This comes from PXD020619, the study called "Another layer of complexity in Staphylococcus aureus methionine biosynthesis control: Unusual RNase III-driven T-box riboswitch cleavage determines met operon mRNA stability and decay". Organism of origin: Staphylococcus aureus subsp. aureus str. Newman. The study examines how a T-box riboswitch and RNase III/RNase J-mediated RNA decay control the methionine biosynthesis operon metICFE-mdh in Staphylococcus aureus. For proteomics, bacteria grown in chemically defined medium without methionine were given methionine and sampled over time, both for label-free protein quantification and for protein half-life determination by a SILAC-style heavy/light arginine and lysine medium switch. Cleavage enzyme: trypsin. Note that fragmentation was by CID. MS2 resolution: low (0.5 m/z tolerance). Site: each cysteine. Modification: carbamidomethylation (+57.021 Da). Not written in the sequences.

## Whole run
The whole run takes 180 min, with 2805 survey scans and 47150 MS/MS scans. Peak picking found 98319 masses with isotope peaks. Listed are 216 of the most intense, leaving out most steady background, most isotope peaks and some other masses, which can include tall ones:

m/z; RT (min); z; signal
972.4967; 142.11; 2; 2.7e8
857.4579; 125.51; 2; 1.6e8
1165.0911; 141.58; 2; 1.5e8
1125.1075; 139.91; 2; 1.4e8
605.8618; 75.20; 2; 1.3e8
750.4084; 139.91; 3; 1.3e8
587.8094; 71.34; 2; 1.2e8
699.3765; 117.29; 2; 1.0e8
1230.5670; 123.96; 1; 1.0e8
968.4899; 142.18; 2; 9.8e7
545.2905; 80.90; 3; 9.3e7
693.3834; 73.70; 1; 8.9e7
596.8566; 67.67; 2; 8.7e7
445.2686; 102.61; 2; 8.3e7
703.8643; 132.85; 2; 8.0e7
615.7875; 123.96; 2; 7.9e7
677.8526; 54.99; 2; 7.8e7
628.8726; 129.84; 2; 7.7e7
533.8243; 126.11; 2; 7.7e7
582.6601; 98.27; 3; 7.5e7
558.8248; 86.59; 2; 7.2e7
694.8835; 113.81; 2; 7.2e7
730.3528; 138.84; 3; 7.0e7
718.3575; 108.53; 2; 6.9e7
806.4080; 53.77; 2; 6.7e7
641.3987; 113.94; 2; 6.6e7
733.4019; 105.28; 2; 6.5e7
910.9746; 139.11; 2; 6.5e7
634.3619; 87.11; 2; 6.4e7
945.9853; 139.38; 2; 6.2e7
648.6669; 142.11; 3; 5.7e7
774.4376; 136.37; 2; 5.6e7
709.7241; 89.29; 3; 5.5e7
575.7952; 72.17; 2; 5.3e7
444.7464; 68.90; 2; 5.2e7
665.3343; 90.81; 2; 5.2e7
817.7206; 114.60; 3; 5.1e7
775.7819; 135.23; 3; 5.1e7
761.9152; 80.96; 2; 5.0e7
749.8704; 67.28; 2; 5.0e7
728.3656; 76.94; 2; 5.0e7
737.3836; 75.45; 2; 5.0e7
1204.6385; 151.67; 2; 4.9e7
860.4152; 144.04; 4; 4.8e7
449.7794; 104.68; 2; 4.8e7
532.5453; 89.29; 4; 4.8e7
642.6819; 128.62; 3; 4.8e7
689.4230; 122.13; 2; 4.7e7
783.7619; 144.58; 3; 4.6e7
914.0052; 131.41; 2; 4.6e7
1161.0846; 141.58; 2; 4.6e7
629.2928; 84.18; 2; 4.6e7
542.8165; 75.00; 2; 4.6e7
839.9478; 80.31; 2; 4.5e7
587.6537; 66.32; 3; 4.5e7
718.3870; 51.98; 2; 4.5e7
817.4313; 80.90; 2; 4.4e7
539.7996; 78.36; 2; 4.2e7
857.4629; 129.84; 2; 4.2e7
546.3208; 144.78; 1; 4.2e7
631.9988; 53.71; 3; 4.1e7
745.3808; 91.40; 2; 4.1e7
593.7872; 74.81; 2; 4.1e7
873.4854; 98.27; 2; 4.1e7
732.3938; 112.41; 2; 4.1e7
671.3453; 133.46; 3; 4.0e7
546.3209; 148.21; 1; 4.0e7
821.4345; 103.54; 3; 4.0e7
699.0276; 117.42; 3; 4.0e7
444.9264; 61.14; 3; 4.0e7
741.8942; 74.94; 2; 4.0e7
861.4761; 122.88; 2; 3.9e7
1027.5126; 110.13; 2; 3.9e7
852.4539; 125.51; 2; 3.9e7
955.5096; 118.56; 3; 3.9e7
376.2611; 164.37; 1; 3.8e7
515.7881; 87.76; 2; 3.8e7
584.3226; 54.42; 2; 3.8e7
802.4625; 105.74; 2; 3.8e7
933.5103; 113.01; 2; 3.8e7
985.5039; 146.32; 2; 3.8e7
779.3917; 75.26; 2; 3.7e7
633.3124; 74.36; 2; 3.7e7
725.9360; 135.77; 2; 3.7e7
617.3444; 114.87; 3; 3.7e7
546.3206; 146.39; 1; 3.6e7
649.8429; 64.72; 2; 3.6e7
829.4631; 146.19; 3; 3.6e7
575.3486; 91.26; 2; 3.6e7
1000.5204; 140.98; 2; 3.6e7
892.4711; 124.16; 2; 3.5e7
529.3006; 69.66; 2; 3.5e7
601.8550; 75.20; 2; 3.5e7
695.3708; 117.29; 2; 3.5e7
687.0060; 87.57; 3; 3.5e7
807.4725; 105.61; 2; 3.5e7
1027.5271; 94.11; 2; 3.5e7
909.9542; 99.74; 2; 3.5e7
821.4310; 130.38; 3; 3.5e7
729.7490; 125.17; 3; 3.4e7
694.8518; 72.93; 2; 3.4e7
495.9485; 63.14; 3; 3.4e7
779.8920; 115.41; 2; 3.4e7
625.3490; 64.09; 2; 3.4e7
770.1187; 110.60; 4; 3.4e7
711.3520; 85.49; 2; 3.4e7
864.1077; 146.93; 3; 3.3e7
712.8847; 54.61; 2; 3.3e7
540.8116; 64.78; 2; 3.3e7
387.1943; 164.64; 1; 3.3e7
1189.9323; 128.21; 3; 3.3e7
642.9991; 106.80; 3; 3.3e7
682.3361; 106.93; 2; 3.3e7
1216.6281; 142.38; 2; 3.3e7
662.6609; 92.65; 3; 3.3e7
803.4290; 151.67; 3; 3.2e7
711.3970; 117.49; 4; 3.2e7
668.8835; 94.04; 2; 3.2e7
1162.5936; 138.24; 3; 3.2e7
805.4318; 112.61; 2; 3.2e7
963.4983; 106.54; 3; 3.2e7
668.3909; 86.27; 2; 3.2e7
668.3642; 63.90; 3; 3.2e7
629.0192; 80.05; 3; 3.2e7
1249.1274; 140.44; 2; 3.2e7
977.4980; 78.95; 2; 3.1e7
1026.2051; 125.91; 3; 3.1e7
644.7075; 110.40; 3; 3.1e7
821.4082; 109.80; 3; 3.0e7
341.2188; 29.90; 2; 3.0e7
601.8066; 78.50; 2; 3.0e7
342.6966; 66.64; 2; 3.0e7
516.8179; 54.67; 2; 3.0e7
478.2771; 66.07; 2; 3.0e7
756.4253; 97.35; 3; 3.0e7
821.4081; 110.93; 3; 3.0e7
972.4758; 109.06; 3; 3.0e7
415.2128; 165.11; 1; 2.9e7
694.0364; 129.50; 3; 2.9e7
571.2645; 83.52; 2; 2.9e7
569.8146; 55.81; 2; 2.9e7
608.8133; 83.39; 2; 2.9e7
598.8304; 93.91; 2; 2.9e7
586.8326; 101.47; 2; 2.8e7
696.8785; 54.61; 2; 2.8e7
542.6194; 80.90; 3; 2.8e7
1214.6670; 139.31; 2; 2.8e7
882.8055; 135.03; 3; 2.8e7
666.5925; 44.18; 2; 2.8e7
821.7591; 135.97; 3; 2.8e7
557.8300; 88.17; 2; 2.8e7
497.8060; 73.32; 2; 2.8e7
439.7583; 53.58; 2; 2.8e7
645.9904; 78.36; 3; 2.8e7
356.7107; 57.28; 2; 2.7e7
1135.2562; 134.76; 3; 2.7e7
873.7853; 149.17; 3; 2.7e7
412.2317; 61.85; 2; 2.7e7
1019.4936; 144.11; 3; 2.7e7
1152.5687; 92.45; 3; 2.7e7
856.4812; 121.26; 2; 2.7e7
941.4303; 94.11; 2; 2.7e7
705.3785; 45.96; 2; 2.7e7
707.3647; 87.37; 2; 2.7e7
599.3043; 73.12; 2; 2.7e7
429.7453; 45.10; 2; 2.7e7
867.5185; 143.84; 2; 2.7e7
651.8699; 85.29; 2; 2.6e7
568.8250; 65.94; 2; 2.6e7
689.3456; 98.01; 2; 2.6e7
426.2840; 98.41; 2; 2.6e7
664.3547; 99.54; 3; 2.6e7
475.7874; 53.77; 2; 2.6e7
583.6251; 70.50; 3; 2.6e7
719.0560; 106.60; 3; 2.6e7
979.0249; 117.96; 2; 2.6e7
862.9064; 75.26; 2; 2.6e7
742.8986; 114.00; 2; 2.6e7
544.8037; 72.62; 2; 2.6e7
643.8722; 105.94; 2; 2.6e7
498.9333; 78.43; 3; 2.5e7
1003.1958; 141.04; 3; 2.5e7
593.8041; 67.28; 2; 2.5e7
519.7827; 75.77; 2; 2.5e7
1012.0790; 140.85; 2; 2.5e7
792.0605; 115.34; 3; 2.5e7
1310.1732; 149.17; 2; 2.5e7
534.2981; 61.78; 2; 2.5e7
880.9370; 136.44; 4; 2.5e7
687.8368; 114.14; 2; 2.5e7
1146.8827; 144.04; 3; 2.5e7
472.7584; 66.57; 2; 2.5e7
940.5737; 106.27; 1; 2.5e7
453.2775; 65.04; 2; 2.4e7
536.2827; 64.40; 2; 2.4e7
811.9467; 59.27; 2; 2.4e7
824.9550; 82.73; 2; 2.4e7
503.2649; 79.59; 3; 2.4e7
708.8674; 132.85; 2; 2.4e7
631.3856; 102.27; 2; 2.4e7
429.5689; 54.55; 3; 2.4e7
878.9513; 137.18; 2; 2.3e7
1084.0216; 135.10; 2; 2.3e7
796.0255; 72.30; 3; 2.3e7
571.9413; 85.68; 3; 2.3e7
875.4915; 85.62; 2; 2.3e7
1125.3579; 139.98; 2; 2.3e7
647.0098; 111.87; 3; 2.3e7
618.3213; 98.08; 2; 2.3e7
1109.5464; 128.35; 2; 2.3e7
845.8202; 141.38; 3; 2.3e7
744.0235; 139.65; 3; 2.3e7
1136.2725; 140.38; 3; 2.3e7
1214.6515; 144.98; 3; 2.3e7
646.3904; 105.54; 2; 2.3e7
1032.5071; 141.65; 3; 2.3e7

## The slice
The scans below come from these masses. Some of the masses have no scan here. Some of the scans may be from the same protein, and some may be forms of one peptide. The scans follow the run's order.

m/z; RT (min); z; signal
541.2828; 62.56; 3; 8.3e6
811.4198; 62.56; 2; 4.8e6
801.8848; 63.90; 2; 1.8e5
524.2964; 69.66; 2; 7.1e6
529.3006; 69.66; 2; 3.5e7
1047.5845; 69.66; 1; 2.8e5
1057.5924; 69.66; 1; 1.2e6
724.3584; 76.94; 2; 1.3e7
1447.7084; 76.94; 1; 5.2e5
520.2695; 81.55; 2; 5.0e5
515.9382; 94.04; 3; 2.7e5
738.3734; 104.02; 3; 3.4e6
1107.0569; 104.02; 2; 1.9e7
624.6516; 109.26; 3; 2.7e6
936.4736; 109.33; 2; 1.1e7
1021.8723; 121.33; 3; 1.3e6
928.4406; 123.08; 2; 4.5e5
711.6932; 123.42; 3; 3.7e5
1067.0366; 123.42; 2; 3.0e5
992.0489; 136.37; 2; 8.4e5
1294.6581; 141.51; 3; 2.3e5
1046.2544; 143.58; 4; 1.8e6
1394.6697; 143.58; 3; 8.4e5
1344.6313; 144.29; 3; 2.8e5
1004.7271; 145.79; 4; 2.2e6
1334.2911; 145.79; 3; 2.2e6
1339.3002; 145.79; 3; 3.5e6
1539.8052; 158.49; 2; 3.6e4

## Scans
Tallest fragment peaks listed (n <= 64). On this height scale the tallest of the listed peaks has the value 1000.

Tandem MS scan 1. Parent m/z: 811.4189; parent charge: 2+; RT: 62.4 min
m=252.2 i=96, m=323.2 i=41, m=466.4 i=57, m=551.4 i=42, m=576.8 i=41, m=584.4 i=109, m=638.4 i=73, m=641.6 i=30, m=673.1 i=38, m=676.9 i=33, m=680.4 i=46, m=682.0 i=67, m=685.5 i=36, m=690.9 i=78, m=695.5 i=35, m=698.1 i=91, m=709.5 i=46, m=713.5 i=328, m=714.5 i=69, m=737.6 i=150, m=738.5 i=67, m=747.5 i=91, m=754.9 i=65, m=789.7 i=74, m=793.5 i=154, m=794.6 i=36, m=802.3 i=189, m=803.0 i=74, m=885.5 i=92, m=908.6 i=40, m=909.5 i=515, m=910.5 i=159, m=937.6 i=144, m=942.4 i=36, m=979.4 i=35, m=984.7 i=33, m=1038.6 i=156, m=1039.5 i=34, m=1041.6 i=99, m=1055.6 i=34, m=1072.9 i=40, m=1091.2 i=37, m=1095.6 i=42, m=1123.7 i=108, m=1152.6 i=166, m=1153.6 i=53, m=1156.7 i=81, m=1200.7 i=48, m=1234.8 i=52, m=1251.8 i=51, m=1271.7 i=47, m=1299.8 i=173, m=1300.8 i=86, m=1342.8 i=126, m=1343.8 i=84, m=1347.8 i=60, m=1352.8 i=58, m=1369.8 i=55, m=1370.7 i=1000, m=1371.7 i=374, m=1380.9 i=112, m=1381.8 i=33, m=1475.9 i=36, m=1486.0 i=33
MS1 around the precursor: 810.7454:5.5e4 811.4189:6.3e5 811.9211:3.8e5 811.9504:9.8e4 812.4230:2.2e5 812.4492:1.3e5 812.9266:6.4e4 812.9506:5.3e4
Candidates, best first: {"R[Label:13C(6)15N(4)]GLETAVGDEGGFAPK[Label:13C(6)15N(2)]": "high"}
Source protein: Enolase (eno, A6QF85)
Assignments: 252.2 = y2 | 323.2 = y3 | 584.4 = y6 | 713.5 = y7 | 885.5 = y9 | 984.7 = y10 | 1055.6 = y11 | 1156.7 = y12 | 466.4 = b4 | 638.4 = b6 | 737.6 = b7 | 909.5 = b9 | 1038.6 = b10 | 1095.6 = b11 | 1152.6 = b12 | 1299.8 = b13 | 1370.7 = b14 | 695.5 = y7-H2O | 1380.9 = y14-H2O | 1352.8 = b14-H2O | 709.5 = a7 | 1271.7 = a13 | 1342.8 = a14 | 802.3 = p-H2O++ | 714.5 = y7 13C | 738.5 = b7 13C | 910.5 = b9 13C | 1039.5 = b10 13C | 1153.6 = b12 13C | 1300.8 = b13 13C | 1371.7 = b14 13C

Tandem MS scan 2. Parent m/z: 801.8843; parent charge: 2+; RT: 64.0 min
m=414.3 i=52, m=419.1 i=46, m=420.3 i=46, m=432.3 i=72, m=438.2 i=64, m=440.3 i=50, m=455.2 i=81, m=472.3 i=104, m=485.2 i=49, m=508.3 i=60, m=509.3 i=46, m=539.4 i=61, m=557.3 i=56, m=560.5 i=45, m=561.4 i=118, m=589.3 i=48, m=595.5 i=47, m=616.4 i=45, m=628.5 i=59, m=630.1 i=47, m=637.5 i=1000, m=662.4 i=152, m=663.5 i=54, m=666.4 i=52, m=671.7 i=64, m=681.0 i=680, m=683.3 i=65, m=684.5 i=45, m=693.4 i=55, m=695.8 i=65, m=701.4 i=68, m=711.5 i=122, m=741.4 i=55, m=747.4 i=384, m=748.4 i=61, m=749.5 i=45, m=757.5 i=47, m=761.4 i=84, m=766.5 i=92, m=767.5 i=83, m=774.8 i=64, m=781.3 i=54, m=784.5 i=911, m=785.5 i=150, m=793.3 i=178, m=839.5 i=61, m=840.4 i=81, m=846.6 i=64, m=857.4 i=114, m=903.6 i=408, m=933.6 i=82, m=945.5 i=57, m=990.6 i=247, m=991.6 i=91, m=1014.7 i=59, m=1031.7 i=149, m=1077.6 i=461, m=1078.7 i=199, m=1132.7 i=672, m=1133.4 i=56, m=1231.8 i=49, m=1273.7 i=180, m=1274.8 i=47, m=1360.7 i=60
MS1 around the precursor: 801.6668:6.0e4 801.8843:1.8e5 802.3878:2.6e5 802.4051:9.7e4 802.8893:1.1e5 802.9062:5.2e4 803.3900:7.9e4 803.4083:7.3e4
Candidates, best first: {"EISPVSGGDVNEAYR[Label:13C(6)15N(4)]": "high"}
Source protein: Fructosamine kinase family protein (NWMN_2487, A0A0H3KF91)
Assignments: 662.4 = y5 | 761.4 = y6 | 933.6 = y8 | 990.6 = y9 | 1077.6 = y10 | 539.4 = y10++ | 1273.7 = y12 | 637.5 = y12++ | 1360.7 = y13 | 681.0 = y13++ | 508.3 = b5-H2O | 595.5 = b6-H2O | 793.3 = p-H2O++ | 663.5 = y5 13C | 991.6 = y9 13C | 1078.7 = y10 13C | 1274.8 = y12 13C

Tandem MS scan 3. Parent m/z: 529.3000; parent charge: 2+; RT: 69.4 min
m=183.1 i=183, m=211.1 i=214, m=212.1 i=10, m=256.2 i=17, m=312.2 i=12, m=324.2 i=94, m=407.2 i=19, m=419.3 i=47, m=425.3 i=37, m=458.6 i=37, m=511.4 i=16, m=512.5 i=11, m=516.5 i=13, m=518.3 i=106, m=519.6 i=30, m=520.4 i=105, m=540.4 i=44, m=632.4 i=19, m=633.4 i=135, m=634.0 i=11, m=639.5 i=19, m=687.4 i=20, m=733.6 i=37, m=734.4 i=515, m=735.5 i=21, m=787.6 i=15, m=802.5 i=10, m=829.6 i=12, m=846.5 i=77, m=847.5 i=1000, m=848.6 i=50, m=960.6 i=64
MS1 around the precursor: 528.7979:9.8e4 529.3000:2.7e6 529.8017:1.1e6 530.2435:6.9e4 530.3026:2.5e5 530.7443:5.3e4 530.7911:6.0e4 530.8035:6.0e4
Candidates, best first: {"PIITDVYAR[Label:13C(6)15N(4)]": "high"}
Source protein: Enolase (eno, A6QF85)
Assignments: 256.2 = y2 | 419.3 = y3 | 518.3 = y4 | 633.4 = y5 | 734.4 = y6 | 847.5 = y7 | 960.6 = y8 | 211.1 = b2 | 324.2 = b3 | 425.3 = b4 | 540.4 = b5 | 802.5 = b7 | 183.1 = a2 | 520.4 = p-H2O++ | 735.5 = y6 13C | 848.6 = y7 13C

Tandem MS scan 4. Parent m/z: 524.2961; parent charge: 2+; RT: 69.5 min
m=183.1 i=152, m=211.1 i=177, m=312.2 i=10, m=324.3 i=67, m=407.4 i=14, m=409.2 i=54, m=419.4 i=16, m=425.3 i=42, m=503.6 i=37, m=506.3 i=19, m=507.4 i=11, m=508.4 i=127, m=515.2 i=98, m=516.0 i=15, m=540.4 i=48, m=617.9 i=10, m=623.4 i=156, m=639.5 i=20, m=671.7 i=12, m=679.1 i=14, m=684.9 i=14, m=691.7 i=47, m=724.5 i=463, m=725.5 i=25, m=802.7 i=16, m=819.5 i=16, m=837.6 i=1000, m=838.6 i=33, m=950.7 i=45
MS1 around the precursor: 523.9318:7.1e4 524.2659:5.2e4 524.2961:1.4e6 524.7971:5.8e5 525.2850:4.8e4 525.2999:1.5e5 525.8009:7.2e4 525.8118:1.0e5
Compared with scan 3, the neutral mass is about 10.01 Da lighter. Recurring here: that scan's b2, b3, b4 and b5. Shifted by that mass: that scan's y3 to 409.2, y4 to 508.4, y5 to 623.4, y6 to 724.5, y7 to 837.6.
Candidates, best first: {"PIITDVYAR": "high"}
Source protein: Enolase (eno, A6QF85)
Assignments: 409.2 = y3 | 508.4 = y4 | 623.4 = y5 | 724.5 = y6 | 837.6 = y7 | 950.7 = y8 | 211.1 = b2 | 324.3 = b3 | 425.3 = b4 | 540.4 = b5 | 639.5 = b6 | 819.5 = y7-H2O | 183.1 = a2 | 515.2 = p-H2O++ | 725.5 = y6 13C | 838.6 = y7 13C

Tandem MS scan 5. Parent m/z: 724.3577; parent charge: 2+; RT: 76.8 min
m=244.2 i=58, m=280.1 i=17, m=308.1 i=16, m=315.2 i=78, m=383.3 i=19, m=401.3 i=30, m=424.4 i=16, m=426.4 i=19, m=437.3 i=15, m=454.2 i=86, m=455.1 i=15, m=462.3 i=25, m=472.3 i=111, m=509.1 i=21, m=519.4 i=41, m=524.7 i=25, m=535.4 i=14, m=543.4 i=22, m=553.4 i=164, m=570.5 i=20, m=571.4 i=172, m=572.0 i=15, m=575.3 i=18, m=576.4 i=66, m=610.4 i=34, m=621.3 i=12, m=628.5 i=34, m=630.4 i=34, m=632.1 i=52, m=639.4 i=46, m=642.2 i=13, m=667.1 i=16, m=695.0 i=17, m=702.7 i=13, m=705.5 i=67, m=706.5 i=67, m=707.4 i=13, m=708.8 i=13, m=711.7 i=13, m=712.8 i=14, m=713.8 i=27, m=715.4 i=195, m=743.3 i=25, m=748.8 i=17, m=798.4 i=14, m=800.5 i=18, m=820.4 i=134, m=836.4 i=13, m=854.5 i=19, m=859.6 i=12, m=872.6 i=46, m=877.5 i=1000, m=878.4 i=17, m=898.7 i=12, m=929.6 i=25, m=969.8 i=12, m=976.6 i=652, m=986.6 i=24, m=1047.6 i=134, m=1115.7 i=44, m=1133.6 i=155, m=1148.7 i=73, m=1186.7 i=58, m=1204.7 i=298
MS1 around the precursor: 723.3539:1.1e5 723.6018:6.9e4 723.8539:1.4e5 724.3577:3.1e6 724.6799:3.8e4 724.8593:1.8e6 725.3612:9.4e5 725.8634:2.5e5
Candidates, best first: {"GLETAVGDEGGFAPK": "high"}
Source protein: Enolase (eno, A6QF85)
Assignments: 244.2 = y2 | 315.2 = y3 | 462.3 = y4 | 519.4 = y5 | 576.4 = y6 | 705.5 = y7 | 820.4 = y8 | 877.5 = y9 | 976.6 = y10 | 1047.6 = y11 | 1148.7 = y12 | 639.4 = y13++ | 401.3 = b4 | 472.3 = b5 | 571.4 = b6 | 628.5 = b7 | 743.3 = b8 | 872.6 = b9 | 929.6 = b10 | 986.6 = b11 | 1133.6 = b12 | 1204.7 = b13 | 630.4 = y13-H2O++ | 454.2 = b5-H2O | 553.4 = b6-H2O | 610.4 = b7-H2O | 1115.7 = b12-H2O | 1186.7 = b13-H2O | 543.4 = a6 | 715.4 = p-H2O++ | 455.1 = b5-H2O 13C | 878.4 = y9 13C

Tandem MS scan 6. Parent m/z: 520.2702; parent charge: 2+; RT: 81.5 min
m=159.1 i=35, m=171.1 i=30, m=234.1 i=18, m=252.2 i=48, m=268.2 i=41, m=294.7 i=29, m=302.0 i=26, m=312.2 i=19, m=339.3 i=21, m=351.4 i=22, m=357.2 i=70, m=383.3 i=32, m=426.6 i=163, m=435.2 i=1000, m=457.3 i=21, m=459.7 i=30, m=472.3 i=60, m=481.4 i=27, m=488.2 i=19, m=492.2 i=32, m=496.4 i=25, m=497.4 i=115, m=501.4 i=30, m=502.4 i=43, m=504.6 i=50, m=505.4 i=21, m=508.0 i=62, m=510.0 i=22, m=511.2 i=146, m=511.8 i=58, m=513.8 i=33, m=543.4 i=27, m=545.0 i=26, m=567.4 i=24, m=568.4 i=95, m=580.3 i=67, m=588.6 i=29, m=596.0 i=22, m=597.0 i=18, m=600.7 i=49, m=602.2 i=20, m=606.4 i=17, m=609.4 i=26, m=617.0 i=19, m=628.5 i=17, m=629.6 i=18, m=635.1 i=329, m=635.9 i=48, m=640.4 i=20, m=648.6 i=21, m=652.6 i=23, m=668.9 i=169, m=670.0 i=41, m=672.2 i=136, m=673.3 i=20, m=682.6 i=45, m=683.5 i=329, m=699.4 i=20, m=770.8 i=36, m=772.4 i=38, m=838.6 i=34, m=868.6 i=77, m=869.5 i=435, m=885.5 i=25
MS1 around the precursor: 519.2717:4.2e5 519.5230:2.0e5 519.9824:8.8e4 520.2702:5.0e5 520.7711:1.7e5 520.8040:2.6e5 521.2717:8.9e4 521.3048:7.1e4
Candidates, best first: {"GLWDANDIK[Label:13C(6)15N(2)]": "high"}
Source protein: Fructosamine kinase family protein (NWMN_2487, A0A0H3KF91)
Assignments: 268.2 = y2 | 383.3 = y3 | 497.4 = y4 | 568.4 = y5 | 683.5 = y6 | 869.5 = y7 | 435.2 = y7++ | 171.1 = b2 | 357.2 = b3 | 472.3 = b4 | 543.4 = b5 | 772.4 = b7 | 885.5 = b8 | 339.3 = b3-H2O | 511.2 = p-H2O++ | 159.1 = imm(W)

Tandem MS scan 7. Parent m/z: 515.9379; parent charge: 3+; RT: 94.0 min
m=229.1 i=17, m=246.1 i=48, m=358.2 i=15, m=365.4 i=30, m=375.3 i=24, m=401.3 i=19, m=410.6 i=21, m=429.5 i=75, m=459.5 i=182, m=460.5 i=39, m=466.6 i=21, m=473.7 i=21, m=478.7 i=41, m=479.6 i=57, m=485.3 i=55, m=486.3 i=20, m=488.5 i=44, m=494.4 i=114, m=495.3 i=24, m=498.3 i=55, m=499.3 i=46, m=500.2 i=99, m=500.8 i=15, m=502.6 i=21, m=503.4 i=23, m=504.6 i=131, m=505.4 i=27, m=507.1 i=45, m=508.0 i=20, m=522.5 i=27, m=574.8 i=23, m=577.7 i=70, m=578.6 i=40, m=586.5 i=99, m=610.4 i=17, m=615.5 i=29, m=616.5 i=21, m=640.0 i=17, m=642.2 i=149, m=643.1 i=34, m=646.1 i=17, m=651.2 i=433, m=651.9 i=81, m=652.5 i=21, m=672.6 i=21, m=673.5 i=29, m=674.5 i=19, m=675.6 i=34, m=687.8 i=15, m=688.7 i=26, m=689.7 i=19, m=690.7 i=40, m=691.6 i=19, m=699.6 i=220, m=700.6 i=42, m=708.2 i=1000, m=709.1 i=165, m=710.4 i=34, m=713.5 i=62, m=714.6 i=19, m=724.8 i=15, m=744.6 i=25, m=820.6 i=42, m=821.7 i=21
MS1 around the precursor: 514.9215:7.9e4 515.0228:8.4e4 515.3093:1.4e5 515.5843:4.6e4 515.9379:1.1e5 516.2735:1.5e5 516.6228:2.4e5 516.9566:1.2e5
Candidates, best first: {"MNEQWLEHLPLK[Label:13C(6)15N(2)]": "high"}
Source protein: Fructosamine kinase family protein (NWMN_2487, A0A0H3KF91)
Assignments: 365.4 = y3 | 615.5 = y5 | 744.6 = y6 | 429.5 = y7++ | 522.5 = y8++ | 586.5 = y9++ | 651.2 = y10++ | 708.2 = y11++ | 246.1 = b2 | 375.3 = b3 | 642.2 = y10-H2O++ or y10-NH3++

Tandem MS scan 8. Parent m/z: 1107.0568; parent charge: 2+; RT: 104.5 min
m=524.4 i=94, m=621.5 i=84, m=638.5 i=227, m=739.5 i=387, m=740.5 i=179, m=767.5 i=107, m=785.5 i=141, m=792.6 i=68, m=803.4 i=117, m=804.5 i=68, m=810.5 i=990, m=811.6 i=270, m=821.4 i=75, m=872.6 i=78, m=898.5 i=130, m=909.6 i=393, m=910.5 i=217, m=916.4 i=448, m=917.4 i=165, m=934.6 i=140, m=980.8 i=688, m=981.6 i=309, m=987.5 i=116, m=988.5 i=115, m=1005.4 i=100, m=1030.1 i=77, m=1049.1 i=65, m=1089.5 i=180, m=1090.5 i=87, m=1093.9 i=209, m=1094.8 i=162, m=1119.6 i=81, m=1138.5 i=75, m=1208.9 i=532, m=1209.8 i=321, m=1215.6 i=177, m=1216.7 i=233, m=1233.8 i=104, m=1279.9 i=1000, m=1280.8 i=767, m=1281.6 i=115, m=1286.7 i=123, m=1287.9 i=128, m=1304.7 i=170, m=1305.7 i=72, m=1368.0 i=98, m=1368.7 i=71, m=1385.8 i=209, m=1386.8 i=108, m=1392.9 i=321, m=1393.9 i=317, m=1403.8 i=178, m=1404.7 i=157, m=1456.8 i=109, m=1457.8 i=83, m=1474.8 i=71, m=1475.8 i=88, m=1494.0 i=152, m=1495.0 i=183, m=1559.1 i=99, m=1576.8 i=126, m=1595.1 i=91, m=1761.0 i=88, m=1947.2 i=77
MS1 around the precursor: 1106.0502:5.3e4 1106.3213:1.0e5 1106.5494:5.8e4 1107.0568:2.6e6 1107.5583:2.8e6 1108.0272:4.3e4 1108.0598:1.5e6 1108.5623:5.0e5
Candidates, best first: {"SGETEDTTIADIAVATNAGQIK[Label:13C(6)15N(2)]": "high"}
Source protein: Enolase (eno, A6QF85)
Assignments: 524.4 = y5 | 638.5 = y6 | 739.5 = y7 | 810.5 = y8 | 909.6 = y9 | 980.8 = y10 | 1093.9 = y11 | 1208.9 = y12 | 1279.9 = y13 | 1392.9 = y14 | 1494.0 = y15 | 1595.1 = y16 | 821.4 = b8 | 934.6 = b9 | 1005.4 = b10 | 1233.8 = b12 | 1304.7 = b13 | 1403.8 = b14 | 1474.8 = b15 | 1761.0 = b18 | 621.5 = y6-NH3 | 792.6 = y8-H2O | 803.4 = b8-H2O | 916.4 = b9-H2O | 987.5 = b10-H2O | 1215.6 = b12-H2O | 1286.7 = b13-H2O | 1385.8 = b14-H2O | 1456.8 = b15-H2O | 740.5 = y7 13C | 804.5 = b8-H2O 13C | 811.6 = y8 13C | 910.5 = y9 13C | 917.4 = b9-H2O 13C | 981.6 = y10 13C | 1094.8 = y11 13C | 1209.8 = y12 13C | 1280.8 = y13 13C | 1305.7 = b13 13C | 1386.8 = b14-H2O 13C | 1393.9 = y14 13C | 1404.7 = b14 13C | 1457.8 = b15-H2O 13C

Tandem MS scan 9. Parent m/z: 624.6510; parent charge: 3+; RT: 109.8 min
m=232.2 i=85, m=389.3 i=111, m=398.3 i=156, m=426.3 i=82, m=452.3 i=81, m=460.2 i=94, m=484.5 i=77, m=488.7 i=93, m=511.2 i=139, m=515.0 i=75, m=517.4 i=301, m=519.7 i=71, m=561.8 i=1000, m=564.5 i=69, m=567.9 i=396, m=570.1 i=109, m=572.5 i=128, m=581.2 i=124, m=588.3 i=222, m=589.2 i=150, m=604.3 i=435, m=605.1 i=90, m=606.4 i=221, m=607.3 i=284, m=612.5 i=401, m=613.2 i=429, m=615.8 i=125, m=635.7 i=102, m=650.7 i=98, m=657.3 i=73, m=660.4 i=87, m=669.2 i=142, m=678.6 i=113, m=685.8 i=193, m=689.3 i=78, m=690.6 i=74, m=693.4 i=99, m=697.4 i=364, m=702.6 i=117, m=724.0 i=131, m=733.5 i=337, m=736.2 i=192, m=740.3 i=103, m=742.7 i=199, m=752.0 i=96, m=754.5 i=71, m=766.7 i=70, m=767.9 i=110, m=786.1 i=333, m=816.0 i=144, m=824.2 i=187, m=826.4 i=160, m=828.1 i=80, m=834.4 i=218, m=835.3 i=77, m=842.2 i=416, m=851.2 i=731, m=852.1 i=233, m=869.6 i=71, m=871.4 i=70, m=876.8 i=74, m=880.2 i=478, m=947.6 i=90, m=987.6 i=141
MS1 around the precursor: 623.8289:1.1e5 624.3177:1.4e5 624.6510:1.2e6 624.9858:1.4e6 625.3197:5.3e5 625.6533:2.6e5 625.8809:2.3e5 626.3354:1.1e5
Candidates, best first: {"GNPTVEVEVLTESGAFGR[Label:13C(6)15N(4)]": "high"}
Source protein: Enolase (eno, A6QF85)
Assignments: 389.3 = y3 | 460.2 = y4 | 517.4 = y5 | 604.3 = y6 | 733.5 = y7 | 834.4 = y8 | 947.6 = y9 | 588.3 = y11++ | 702.6 = y13++ | 752.0 = y14++ | 851.2 = y16++ | 697.4 = b7 | 826.4 = b8 | 519.7 = b10++ | 678.6 = b13++ | 742.7 = b15++ | 816.0 = b16++ | 515.0 = y10-H2O++ | 452.3 = b5-NH3 | 835.3 = y8 13C

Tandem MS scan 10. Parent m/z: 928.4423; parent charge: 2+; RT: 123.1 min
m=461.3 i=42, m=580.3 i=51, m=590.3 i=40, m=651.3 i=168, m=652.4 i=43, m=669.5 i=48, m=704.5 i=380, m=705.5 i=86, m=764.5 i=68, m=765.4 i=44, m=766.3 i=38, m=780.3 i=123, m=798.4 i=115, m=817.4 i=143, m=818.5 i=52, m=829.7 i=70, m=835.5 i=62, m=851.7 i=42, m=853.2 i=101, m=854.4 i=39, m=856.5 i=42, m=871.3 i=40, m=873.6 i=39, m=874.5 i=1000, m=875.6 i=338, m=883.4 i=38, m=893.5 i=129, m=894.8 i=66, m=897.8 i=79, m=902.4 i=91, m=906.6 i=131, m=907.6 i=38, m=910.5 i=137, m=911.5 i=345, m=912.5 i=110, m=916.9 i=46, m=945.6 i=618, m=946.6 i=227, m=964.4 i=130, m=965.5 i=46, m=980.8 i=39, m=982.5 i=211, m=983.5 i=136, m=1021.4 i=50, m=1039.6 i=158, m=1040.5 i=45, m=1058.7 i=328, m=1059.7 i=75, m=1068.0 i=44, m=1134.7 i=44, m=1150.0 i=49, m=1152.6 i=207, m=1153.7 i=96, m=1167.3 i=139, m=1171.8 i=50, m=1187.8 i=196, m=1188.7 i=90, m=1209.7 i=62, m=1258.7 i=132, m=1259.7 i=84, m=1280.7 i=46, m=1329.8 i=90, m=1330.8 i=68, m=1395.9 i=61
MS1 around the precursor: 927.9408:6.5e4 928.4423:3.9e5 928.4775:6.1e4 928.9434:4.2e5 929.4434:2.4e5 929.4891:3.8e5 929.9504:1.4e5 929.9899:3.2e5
Candidates, best first: {"ESFYAAEIAGLNEFER[Label:13C(6)15N(4)]": "high"}
Source protein: Fructosamine kinase family protein (NWMN_2487, A0A0H3KF91)
Assignments: 461.3 = y3 | 590.3 = y4 | 704.5 = y5 | 817.4 = y6 | 874.5 = y7 | 945.6 = y8 | 1058.7 = y9 | 1187.8 = y10 | 1258.7 = y11 | 1329.8 = y12 | 669.5 = b6 | 798.4 = b7 | 911.5 = b8 | 982.5 = b9 | 1039.6 = b10 | 1152.6 = b11 | 1395.9 = b13 | 856.5 = y7-H2O | 580.3 = b5-H2O | 651.3 = b6-H2O | 780.3 = b7-H2O | 893.5 = b8-H2O | 964.4 = b9-H2O | 1021.4 = b10-H2O | 1134.7 = b11-H2O | 652.4 = b6-H2O 13C | 705.5 = y5 13C | 818.5 = y6 13C | 875.6 = y7 13C | 912.5 = b8 13C | 946.6 = y8 13C | 965.5 = b9-H2O 13C | 983.5 = b9 13C | 1059.7 = y9 13C | 1153.7 = b11 13C | 1188.7 = y10 13C | 1259.7 = y11 13C | 1330.8 = y12 13C

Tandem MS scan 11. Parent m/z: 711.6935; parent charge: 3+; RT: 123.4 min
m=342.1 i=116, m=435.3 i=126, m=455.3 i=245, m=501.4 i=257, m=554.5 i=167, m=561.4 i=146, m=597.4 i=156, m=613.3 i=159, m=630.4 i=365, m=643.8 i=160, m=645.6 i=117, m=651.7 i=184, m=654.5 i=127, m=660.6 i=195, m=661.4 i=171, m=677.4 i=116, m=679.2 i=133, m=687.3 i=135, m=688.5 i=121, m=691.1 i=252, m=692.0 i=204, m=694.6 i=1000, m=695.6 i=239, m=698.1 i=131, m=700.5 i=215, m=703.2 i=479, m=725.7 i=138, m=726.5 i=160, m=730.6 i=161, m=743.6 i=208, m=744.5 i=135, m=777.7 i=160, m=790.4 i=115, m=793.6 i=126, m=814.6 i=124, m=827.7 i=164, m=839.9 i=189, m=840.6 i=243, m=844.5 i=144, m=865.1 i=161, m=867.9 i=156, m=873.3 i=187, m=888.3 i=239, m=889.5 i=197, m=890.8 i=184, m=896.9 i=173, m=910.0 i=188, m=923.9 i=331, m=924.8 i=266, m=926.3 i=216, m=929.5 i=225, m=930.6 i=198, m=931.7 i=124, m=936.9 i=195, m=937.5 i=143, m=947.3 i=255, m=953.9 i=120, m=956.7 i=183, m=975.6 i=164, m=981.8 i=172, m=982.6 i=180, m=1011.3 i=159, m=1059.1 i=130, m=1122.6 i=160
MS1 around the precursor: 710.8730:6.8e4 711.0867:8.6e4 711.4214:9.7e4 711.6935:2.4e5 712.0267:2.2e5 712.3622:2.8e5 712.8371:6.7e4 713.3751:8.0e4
Candidates, best first: {"VNQIGTLTETFDAIEM[Oxidation]AQK[Label:13C(6)15N(2)]": "high"}
Source protein: Enolase (eno, A6QF85)
Assignments: 501.4 = y4 | 630.4 = y5 | 743.6 = y6 | 814.6 = y7 | 929.5 = y8 | 896.9 = y16++ | 455.3 = b4 | 726.5 = b7 | 827.7 = b8 | 956.7 = b9 | 660.6 = b12++ | 890.8 = b16++ | 926.3 = b17++ | 613.3 = b6 or y5-NH3

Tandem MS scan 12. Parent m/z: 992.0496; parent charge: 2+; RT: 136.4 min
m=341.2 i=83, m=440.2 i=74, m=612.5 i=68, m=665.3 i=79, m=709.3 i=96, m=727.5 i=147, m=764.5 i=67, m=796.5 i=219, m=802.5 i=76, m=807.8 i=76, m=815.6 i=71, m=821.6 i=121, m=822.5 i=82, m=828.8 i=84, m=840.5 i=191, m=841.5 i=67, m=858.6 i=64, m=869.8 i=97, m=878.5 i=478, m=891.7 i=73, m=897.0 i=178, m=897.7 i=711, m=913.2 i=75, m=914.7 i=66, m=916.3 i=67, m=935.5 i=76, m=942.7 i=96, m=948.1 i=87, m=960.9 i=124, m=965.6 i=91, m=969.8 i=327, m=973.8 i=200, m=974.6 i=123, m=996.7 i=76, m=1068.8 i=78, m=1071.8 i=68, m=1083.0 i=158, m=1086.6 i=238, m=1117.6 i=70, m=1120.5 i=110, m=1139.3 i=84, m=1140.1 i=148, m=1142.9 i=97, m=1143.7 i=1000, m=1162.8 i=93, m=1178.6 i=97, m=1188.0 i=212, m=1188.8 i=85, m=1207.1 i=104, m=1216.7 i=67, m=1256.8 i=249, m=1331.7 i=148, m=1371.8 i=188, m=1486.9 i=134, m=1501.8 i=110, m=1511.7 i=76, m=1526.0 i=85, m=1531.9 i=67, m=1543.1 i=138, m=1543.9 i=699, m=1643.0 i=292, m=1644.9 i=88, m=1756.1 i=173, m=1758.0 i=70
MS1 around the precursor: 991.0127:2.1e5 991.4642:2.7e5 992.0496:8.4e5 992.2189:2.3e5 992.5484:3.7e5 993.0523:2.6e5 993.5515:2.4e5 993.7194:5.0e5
Candidates, best first: {"VQLVGDDLFVTNTEILAK[Label:13C(6)15N(2)]": "high"}
Source protein: Enolase (eno, A6QF85)
Assignments: 796.5 = y7 | 897.7 = y8 | 996.7 = y9 | 1143.7 = y10 | 1256.8 = y11 | 1371.8 = y12 | 1486.9 = y13 | 1543.9 = y14 | 1643.0 = y15 | 1756.1 = y16 | 878.5 = y16++ | 942.7 = y17++ | 612.5 = b6 | 727.5 = b7 | 840.5 = b8 | 1086.6 = b10 | 1531.9 = b14 | 1644.9 = b15 | 1758.0 = b16 | 1068.8 = b10-H2O | 841.5 = b8 13C

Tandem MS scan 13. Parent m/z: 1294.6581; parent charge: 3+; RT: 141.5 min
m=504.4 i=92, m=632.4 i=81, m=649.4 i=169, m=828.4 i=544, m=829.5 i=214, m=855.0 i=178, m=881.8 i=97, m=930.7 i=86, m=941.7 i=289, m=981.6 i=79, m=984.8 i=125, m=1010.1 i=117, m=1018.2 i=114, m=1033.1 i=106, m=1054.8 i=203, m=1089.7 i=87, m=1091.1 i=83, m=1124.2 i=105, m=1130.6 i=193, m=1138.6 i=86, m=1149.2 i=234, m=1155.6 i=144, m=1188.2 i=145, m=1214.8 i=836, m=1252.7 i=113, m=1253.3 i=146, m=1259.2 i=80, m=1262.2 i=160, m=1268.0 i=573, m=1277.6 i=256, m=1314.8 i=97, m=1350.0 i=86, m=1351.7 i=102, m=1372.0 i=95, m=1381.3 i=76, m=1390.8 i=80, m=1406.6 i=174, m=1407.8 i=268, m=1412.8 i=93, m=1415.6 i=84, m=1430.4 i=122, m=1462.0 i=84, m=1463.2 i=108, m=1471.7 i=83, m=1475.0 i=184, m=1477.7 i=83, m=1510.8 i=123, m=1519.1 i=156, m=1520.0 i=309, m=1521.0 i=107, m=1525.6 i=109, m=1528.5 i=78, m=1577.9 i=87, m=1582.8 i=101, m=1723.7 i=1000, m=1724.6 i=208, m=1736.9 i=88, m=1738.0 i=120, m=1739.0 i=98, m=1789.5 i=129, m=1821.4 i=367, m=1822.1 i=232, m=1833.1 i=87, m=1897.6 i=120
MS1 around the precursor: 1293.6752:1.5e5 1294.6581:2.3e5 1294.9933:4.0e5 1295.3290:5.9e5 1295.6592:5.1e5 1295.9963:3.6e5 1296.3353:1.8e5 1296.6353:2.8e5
Candidates, best first: {"QLPVPMM[Oxidation]NIVNGGSHSDAPIAFQEFMILPVGATTFK[Label:13C(6)15N(2)]": "medium", "QLPVPM[Oxidation]MNIVNGGSHSDAPIAFQEFMILPVGATTFK[Label:13C(6)15N(2)]": "very low"}
Source protein: Enolase (eno, A6QF85)
Assignments (top candidate): 504.4 = y4 | 632.4 = y6 | 828.4 = y8 | 941.7 = y9 | 1054.8 = y10 | 1462.0 = y13 | 1736.9 = y15 | 1214.8 = y22++ | 1372.0 = y26++ | 1149.2 = y32+++ | 1821.4 = y34++ | 981.6 = b19++ | 649.4 = b6-NH3 | 829.5 = y8 13C

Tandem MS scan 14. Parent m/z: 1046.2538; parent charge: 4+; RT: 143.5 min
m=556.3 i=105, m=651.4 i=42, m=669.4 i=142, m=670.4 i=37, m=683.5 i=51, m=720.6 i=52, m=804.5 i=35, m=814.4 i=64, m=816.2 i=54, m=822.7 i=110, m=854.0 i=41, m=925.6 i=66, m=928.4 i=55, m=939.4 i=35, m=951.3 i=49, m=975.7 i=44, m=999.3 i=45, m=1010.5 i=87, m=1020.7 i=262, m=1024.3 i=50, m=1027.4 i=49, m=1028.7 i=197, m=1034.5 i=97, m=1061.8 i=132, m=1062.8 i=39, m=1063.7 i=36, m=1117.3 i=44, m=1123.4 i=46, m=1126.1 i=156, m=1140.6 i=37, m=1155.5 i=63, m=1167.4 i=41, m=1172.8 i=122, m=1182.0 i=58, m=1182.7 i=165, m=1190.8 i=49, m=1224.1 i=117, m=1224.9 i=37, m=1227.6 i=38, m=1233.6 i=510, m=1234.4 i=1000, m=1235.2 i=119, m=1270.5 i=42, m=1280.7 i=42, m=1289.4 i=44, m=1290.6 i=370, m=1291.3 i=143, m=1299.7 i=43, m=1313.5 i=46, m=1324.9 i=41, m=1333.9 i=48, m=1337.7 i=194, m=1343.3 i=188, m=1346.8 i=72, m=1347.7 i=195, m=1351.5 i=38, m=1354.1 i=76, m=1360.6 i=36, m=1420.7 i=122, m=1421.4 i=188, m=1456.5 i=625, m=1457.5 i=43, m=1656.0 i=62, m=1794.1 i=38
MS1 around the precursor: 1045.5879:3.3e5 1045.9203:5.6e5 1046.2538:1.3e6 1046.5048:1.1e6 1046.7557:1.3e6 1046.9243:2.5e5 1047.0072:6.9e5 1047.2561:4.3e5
Candidates, best first: {"R[Label:13C(6)15N(4)]TAAEQVDYLEQLVDK[Label:13C(6)15N(2)]YPIITIEDGMDENDWDGWK[Label:13C(6)15N(2)]": "fairly high"}
Source protein: Enolase (eno, A6QF85)
Assignments: 814.4 = y6 | 928.4 = y7 | 1360.6 = y11 | 1126.1 = b19++ | 1182.7 = b20++ | 1233.6 = b21++ | 822.7 = b21+++ | 1354.1 = b23++ | 1155.5 = y9-NH3 | 1027.4 = b9-NH3 | 1140.6 = b10-NH3 | 1172.8 = y29+++ or y9 | 1224.1 = b31+++ or b21-H2O++ | 1343.3 = b34+++ or y11-NH3

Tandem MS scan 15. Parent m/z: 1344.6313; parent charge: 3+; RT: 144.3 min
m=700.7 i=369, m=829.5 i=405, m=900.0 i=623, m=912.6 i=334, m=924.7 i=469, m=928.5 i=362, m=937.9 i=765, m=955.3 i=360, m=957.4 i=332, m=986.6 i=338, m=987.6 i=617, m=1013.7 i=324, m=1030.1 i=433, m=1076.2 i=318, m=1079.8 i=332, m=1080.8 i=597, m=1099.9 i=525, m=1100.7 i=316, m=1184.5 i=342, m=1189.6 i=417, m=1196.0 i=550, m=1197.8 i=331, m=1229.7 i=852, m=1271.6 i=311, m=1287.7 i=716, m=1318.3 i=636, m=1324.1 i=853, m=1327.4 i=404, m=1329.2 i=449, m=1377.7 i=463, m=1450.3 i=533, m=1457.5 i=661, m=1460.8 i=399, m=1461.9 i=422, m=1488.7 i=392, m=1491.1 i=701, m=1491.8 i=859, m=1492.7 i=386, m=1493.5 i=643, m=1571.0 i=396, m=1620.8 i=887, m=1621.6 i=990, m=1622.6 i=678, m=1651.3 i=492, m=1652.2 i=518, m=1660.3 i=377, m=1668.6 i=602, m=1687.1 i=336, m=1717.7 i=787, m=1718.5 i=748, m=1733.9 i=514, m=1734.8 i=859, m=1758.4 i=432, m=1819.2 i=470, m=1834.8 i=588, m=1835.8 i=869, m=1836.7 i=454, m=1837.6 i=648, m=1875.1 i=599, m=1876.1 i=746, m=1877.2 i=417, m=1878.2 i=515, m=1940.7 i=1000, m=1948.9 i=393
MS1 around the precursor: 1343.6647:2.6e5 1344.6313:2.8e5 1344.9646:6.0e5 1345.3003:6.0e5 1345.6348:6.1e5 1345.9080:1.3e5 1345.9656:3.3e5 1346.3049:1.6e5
Candidates, best first: {"TAAEQVDYLEQLVDK[Label:13C(6)15N(2)]YPIITIEDGM[Oxidation]DENDWDGWK[Label:13C(6)15N(2)]": "low"}
Source protein: Enolase (eno, A6QF85), if the peptide is right
Assignments: 928.5 = y7 | 1491.8 = y12 | 1620.8 = y13 | 1733.9 = y14 | 1834.8 = y15 | 1079.8 = y18++ | 1287.7 = y32+++ | 1460.8 = b13 | 1875.1 = b16 | 986.6 = b17++ | 1099.9 = b19++ | 1271.6 = b22++ | 1461.9 = b13 13C | 1492.7 = y12 13C | 1621.6 = y13 13C | 1876.1 = b16 13C

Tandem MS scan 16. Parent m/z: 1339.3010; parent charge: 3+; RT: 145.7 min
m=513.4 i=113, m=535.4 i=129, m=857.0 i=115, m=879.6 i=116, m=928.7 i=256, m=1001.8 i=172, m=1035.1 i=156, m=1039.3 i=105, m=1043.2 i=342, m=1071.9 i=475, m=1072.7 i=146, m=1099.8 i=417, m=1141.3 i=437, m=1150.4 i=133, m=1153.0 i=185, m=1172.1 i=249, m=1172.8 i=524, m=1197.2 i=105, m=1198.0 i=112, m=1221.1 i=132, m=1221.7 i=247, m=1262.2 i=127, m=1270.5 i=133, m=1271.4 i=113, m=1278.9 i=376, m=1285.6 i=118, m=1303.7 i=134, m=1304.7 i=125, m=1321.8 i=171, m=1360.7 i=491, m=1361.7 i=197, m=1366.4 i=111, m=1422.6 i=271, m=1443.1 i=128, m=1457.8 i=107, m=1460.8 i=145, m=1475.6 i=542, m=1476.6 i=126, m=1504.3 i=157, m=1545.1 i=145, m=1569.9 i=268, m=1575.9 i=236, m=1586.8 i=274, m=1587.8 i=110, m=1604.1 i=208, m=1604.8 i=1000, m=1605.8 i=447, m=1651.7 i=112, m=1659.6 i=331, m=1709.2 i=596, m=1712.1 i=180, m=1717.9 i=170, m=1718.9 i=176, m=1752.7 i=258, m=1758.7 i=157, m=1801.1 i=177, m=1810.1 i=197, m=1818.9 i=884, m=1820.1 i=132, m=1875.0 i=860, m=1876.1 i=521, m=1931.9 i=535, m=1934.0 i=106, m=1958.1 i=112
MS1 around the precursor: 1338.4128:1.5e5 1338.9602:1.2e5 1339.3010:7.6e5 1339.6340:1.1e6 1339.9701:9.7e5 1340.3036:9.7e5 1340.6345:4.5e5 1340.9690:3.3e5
Compared with scan 14, the neutral mass is about 166.10 Da lighter. The peaks in common include scan 14's y7 and y11. Shifted by that mass, divided by the ion's charge: that scan's b19++ to 1043.2 (b18++ here), b20++ to 1099.8 (b19++ here), b21++ to 1150.4 (b20++ here).
Candidates, best first: {"TAAEQVDYLEQLVDK[Label:13C(6)15N(2)]YPIITIEDGMDENDWDGWK[Label:13C(6)15N(2)]": "high"}
Source protein: Enolase (eno, A6QF85)
Assignments: 513.4 = y4 | 928.7 = y7 | 1172.8 = y9 | 1303.7 = y10 | 1360.7 = y11 | 1475.6 = y12 | 1604.8 = y13 | 1717.9 = y14 | 1818.9 = y15 | 1931.9 = y16 | 1071.9 = y18++ | 1153.0 = y19++ | 1221.1 = y20++ | 1278.9 = y21++ | 1569.9 = y26++ | 1651.7 = y27++ | 1709.2 = y28++ | 1758.7 = y29++ | 1958.1 = y33++ | 1460.8 = b13 | 1575.9 = b14 | 1712.1 = b15 | 1875.0 = b16 | 1043.2 = b18++ | 1099.8 = b19++ | 1150.4 = b20++ | 1545.1 = b27++ | 1659.6 = b29++ | 1752.7 = b30++ | 1810.1 = b31++ | 1285.6 = y10-H2O | 1457.8 = y12-H2O | 1586.8 = y13-H2O | 1141.3 = b20-H2O++ | 1198.0 = b21-H2O++ | 1801.1 = b31-H2O++ | 1304.7 = y10 13C | 1476.6 = y12 13C | 1587.8 = y13-H2O 13C | 1605.8 = y13 13C | 1718.9 = y14 13C | 1820.1 = y15 13C | 1876.1 = b16 13C

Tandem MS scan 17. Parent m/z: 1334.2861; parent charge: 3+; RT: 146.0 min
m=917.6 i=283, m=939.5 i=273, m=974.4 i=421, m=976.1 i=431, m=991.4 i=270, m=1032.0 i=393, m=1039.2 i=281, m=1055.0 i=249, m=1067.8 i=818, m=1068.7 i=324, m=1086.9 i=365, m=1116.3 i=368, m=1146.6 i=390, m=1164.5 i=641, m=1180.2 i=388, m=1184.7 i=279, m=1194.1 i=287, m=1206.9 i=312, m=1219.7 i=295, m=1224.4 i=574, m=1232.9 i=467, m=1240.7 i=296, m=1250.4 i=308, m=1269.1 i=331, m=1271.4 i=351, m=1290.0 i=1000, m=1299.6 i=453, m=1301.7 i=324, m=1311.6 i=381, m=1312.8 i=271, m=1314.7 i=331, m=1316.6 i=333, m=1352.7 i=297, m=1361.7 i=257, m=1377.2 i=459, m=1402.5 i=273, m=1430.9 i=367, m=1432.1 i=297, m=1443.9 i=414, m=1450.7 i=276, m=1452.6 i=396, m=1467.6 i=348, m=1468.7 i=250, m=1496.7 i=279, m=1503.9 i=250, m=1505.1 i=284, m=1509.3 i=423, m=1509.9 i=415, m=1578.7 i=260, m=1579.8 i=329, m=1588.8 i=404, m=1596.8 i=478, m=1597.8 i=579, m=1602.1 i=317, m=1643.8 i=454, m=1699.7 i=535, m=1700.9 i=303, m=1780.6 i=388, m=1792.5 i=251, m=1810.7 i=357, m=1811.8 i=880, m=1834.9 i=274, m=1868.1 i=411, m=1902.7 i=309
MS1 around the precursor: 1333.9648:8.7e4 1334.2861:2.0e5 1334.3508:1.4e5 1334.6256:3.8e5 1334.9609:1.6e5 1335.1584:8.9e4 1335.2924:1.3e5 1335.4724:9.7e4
Candidates, best first: unknown

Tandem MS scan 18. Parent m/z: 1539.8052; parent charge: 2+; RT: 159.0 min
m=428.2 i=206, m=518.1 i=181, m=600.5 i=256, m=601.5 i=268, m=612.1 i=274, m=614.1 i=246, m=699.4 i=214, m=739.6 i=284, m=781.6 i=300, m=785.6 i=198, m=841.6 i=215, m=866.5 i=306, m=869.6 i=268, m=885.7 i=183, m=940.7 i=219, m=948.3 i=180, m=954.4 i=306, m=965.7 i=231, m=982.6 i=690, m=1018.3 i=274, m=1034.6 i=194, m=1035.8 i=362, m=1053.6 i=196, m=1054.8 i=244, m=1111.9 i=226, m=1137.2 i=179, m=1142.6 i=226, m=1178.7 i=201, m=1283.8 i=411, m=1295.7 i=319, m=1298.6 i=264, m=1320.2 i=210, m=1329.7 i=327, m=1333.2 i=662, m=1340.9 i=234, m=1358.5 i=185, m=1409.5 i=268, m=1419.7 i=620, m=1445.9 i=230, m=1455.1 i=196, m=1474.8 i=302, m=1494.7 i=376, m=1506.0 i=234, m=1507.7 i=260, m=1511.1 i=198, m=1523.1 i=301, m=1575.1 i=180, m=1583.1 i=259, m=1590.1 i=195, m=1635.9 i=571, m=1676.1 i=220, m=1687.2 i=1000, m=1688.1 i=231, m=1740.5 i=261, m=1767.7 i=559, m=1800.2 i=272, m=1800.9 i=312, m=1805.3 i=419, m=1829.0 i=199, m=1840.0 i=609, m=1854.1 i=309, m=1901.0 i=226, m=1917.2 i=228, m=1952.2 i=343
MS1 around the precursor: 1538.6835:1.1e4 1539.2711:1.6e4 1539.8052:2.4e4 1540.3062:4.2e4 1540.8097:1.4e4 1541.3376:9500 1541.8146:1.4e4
Candidates, best first: {"AVENVNEIIAPEIIEGEFSVLDQVSIDK[Label:13C(6)15N(2)]": "low"}
Source protein: Enolase (eno, A6QF85), if the peptide is right
Assignments: 1111.9 = y10 | 1687.2 = y15 | 1800.2 = y16 | 1283.8 = y23++ | 1333.2 = y24++ | 1455.1 = y26++ | 869.6 = b8 | 982.6 = b9 | 1053.6 = b10 | 1506.0 = b14 | 739.6 = b7-NH3 | 965.7 = b9-NH3 | 1035.8 = b10-H2O | 841.6 = a8 | 1688.1 = y15 13C

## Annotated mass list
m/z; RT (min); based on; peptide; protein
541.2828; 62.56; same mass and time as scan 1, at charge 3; R[Label:13C(6)15N(4)]GLETAVGDEGGFAPK[Label:13C(6)15N(2)]; eno
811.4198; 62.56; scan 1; R[Label:13C(6)15N(4)]GLETAVGDEGGFAPK[Label:13C(6)15N(2)]; eno
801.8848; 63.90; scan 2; EISPVSGGDVNEAYR[Label:13C(6)15N(4)]; Fructosamine kinase family protein (A0A0H3KF91)
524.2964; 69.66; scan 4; PIITDVYAR; eno
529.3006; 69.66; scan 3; PIITDVYAR[Label:13C(6)15N(4)]; eno
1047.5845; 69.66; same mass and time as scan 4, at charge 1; PIITDVYAR; eno
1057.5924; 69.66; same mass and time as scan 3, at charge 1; PIITDVYAR[Label:13C(6)15N(4)]; eno
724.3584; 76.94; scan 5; GLETAVGDEGGFAPK; eno
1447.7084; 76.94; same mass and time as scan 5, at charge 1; GLETAVGDEGGFAPK; eno
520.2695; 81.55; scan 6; GLWDANDIK[Label:13C(6)15N(2)]; Fructosamine kinase family protein (A0A0H3KF91)
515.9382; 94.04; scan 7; MNEQWLEHLPLK[Label:13C(6)15N(2)]; Fructosamine kinase family protein (A0A0H3KF91)
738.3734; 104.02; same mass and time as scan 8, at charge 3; SGETEDTTIADIAVATNAGQIK[Label:13C(6)15N(2)]; eno
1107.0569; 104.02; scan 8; SGETEDTTIADIAVATNAGQIK[Label:13C(6)15N(2)]; eno
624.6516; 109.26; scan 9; GNPTVEVEVLTESGAFGR[Label:13C(6)15N(4)]; eno
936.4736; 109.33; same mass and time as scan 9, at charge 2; GNPTVEVEVLTESGAFGR[Label:13C(6)15N(4)]; eno
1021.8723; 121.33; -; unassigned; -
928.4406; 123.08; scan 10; ESFYAAEIAGLNEFER[Label:13C(6)15N(4)]; Fructosamine kinase family protein (A0A0H3KF91)
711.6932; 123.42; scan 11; VNQIGTLTETFDAIEM[Oxidation]AQK[Label:13C(6)15N(2)]; eno
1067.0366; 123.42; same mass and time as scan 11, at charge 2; VNQIGTLTETFDAIEM[Oxidation]AQK[Label:13C(6)15N(2)]; eno
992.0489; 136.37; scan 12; VQLVGDDLFVTNTEILAK[Label:13C(6)15N(2)]; eno
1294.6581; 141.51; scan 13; QLPVPMM[Oxidation]NIVNGGSHSDAPIAFQEFMILPVGATTFK[Label:13C(6)15N(2)] (site uncertain); eno
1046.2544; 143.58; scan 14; R[Label:13C(6)15N(4)]TAAEQVDYLEQLVDK[Label:13C(6)15N(2)]YPIITIEDGMDENDWDGWK[Label:13C(6)15N(2)]; eno
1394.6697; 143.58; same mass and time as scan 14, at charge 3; R[Label:13C(6)15N(4)]TAAEQVDYLEQLVDK[Label:13C(6)15N(2)]YPIITIEDGMDENDWDGWK[Label:13C(6)15N(2)]; eno
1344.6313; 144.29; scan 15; TAAEQVDYLEQLVDK[Label:13C(6)15N(2)]YPIITIEDGM[Oxidation]DENDWDGWK[Label:13C(6)15N(2)] (only a guess); eno, if the peptide is right
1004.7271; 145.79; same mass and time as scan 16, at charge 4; TAAEQVDYLEQLVDK[Label:13C(6)15N(2)]YPIITIEDGMDENDWDGWK[Label:13C(6)15N(2)]; eno
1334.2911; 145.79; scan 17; unassigned; -
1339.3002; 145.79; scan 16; TAAEQVDYLEQLVDK[Label:13C(6)15N(2)]YPIITIEDGMDENDWDGWK[Label:13C(6)15N(2)]; eno
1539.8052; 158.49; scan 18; AVENVNEIIAPEIIEGEFSVLDQVSIDK[Label:13C(6)15N(2)] (only a guess); eno, if the peptide is right

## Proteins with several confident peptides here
- Scans 1, 3, 4, 5, 8, 9, 11, 12, 13, 14 and 16: 10 peptides of Enolase (eno, A6QF85). These scans cover residues 2-10, 17-34, 143-178, 198-213, 269-303, 313-330, 344-362 and 373-394 of its 434 residues. Scans 15 and 18 may belong here too.
- Scans 2, 6, 7 and 10: 4 peptides of Fructosamine kinase family protein (NWMN_2487, A0A0H3KF91). These scans cover residues 1-12, 16-30, 48-63 and 157-165 of its 288 residues.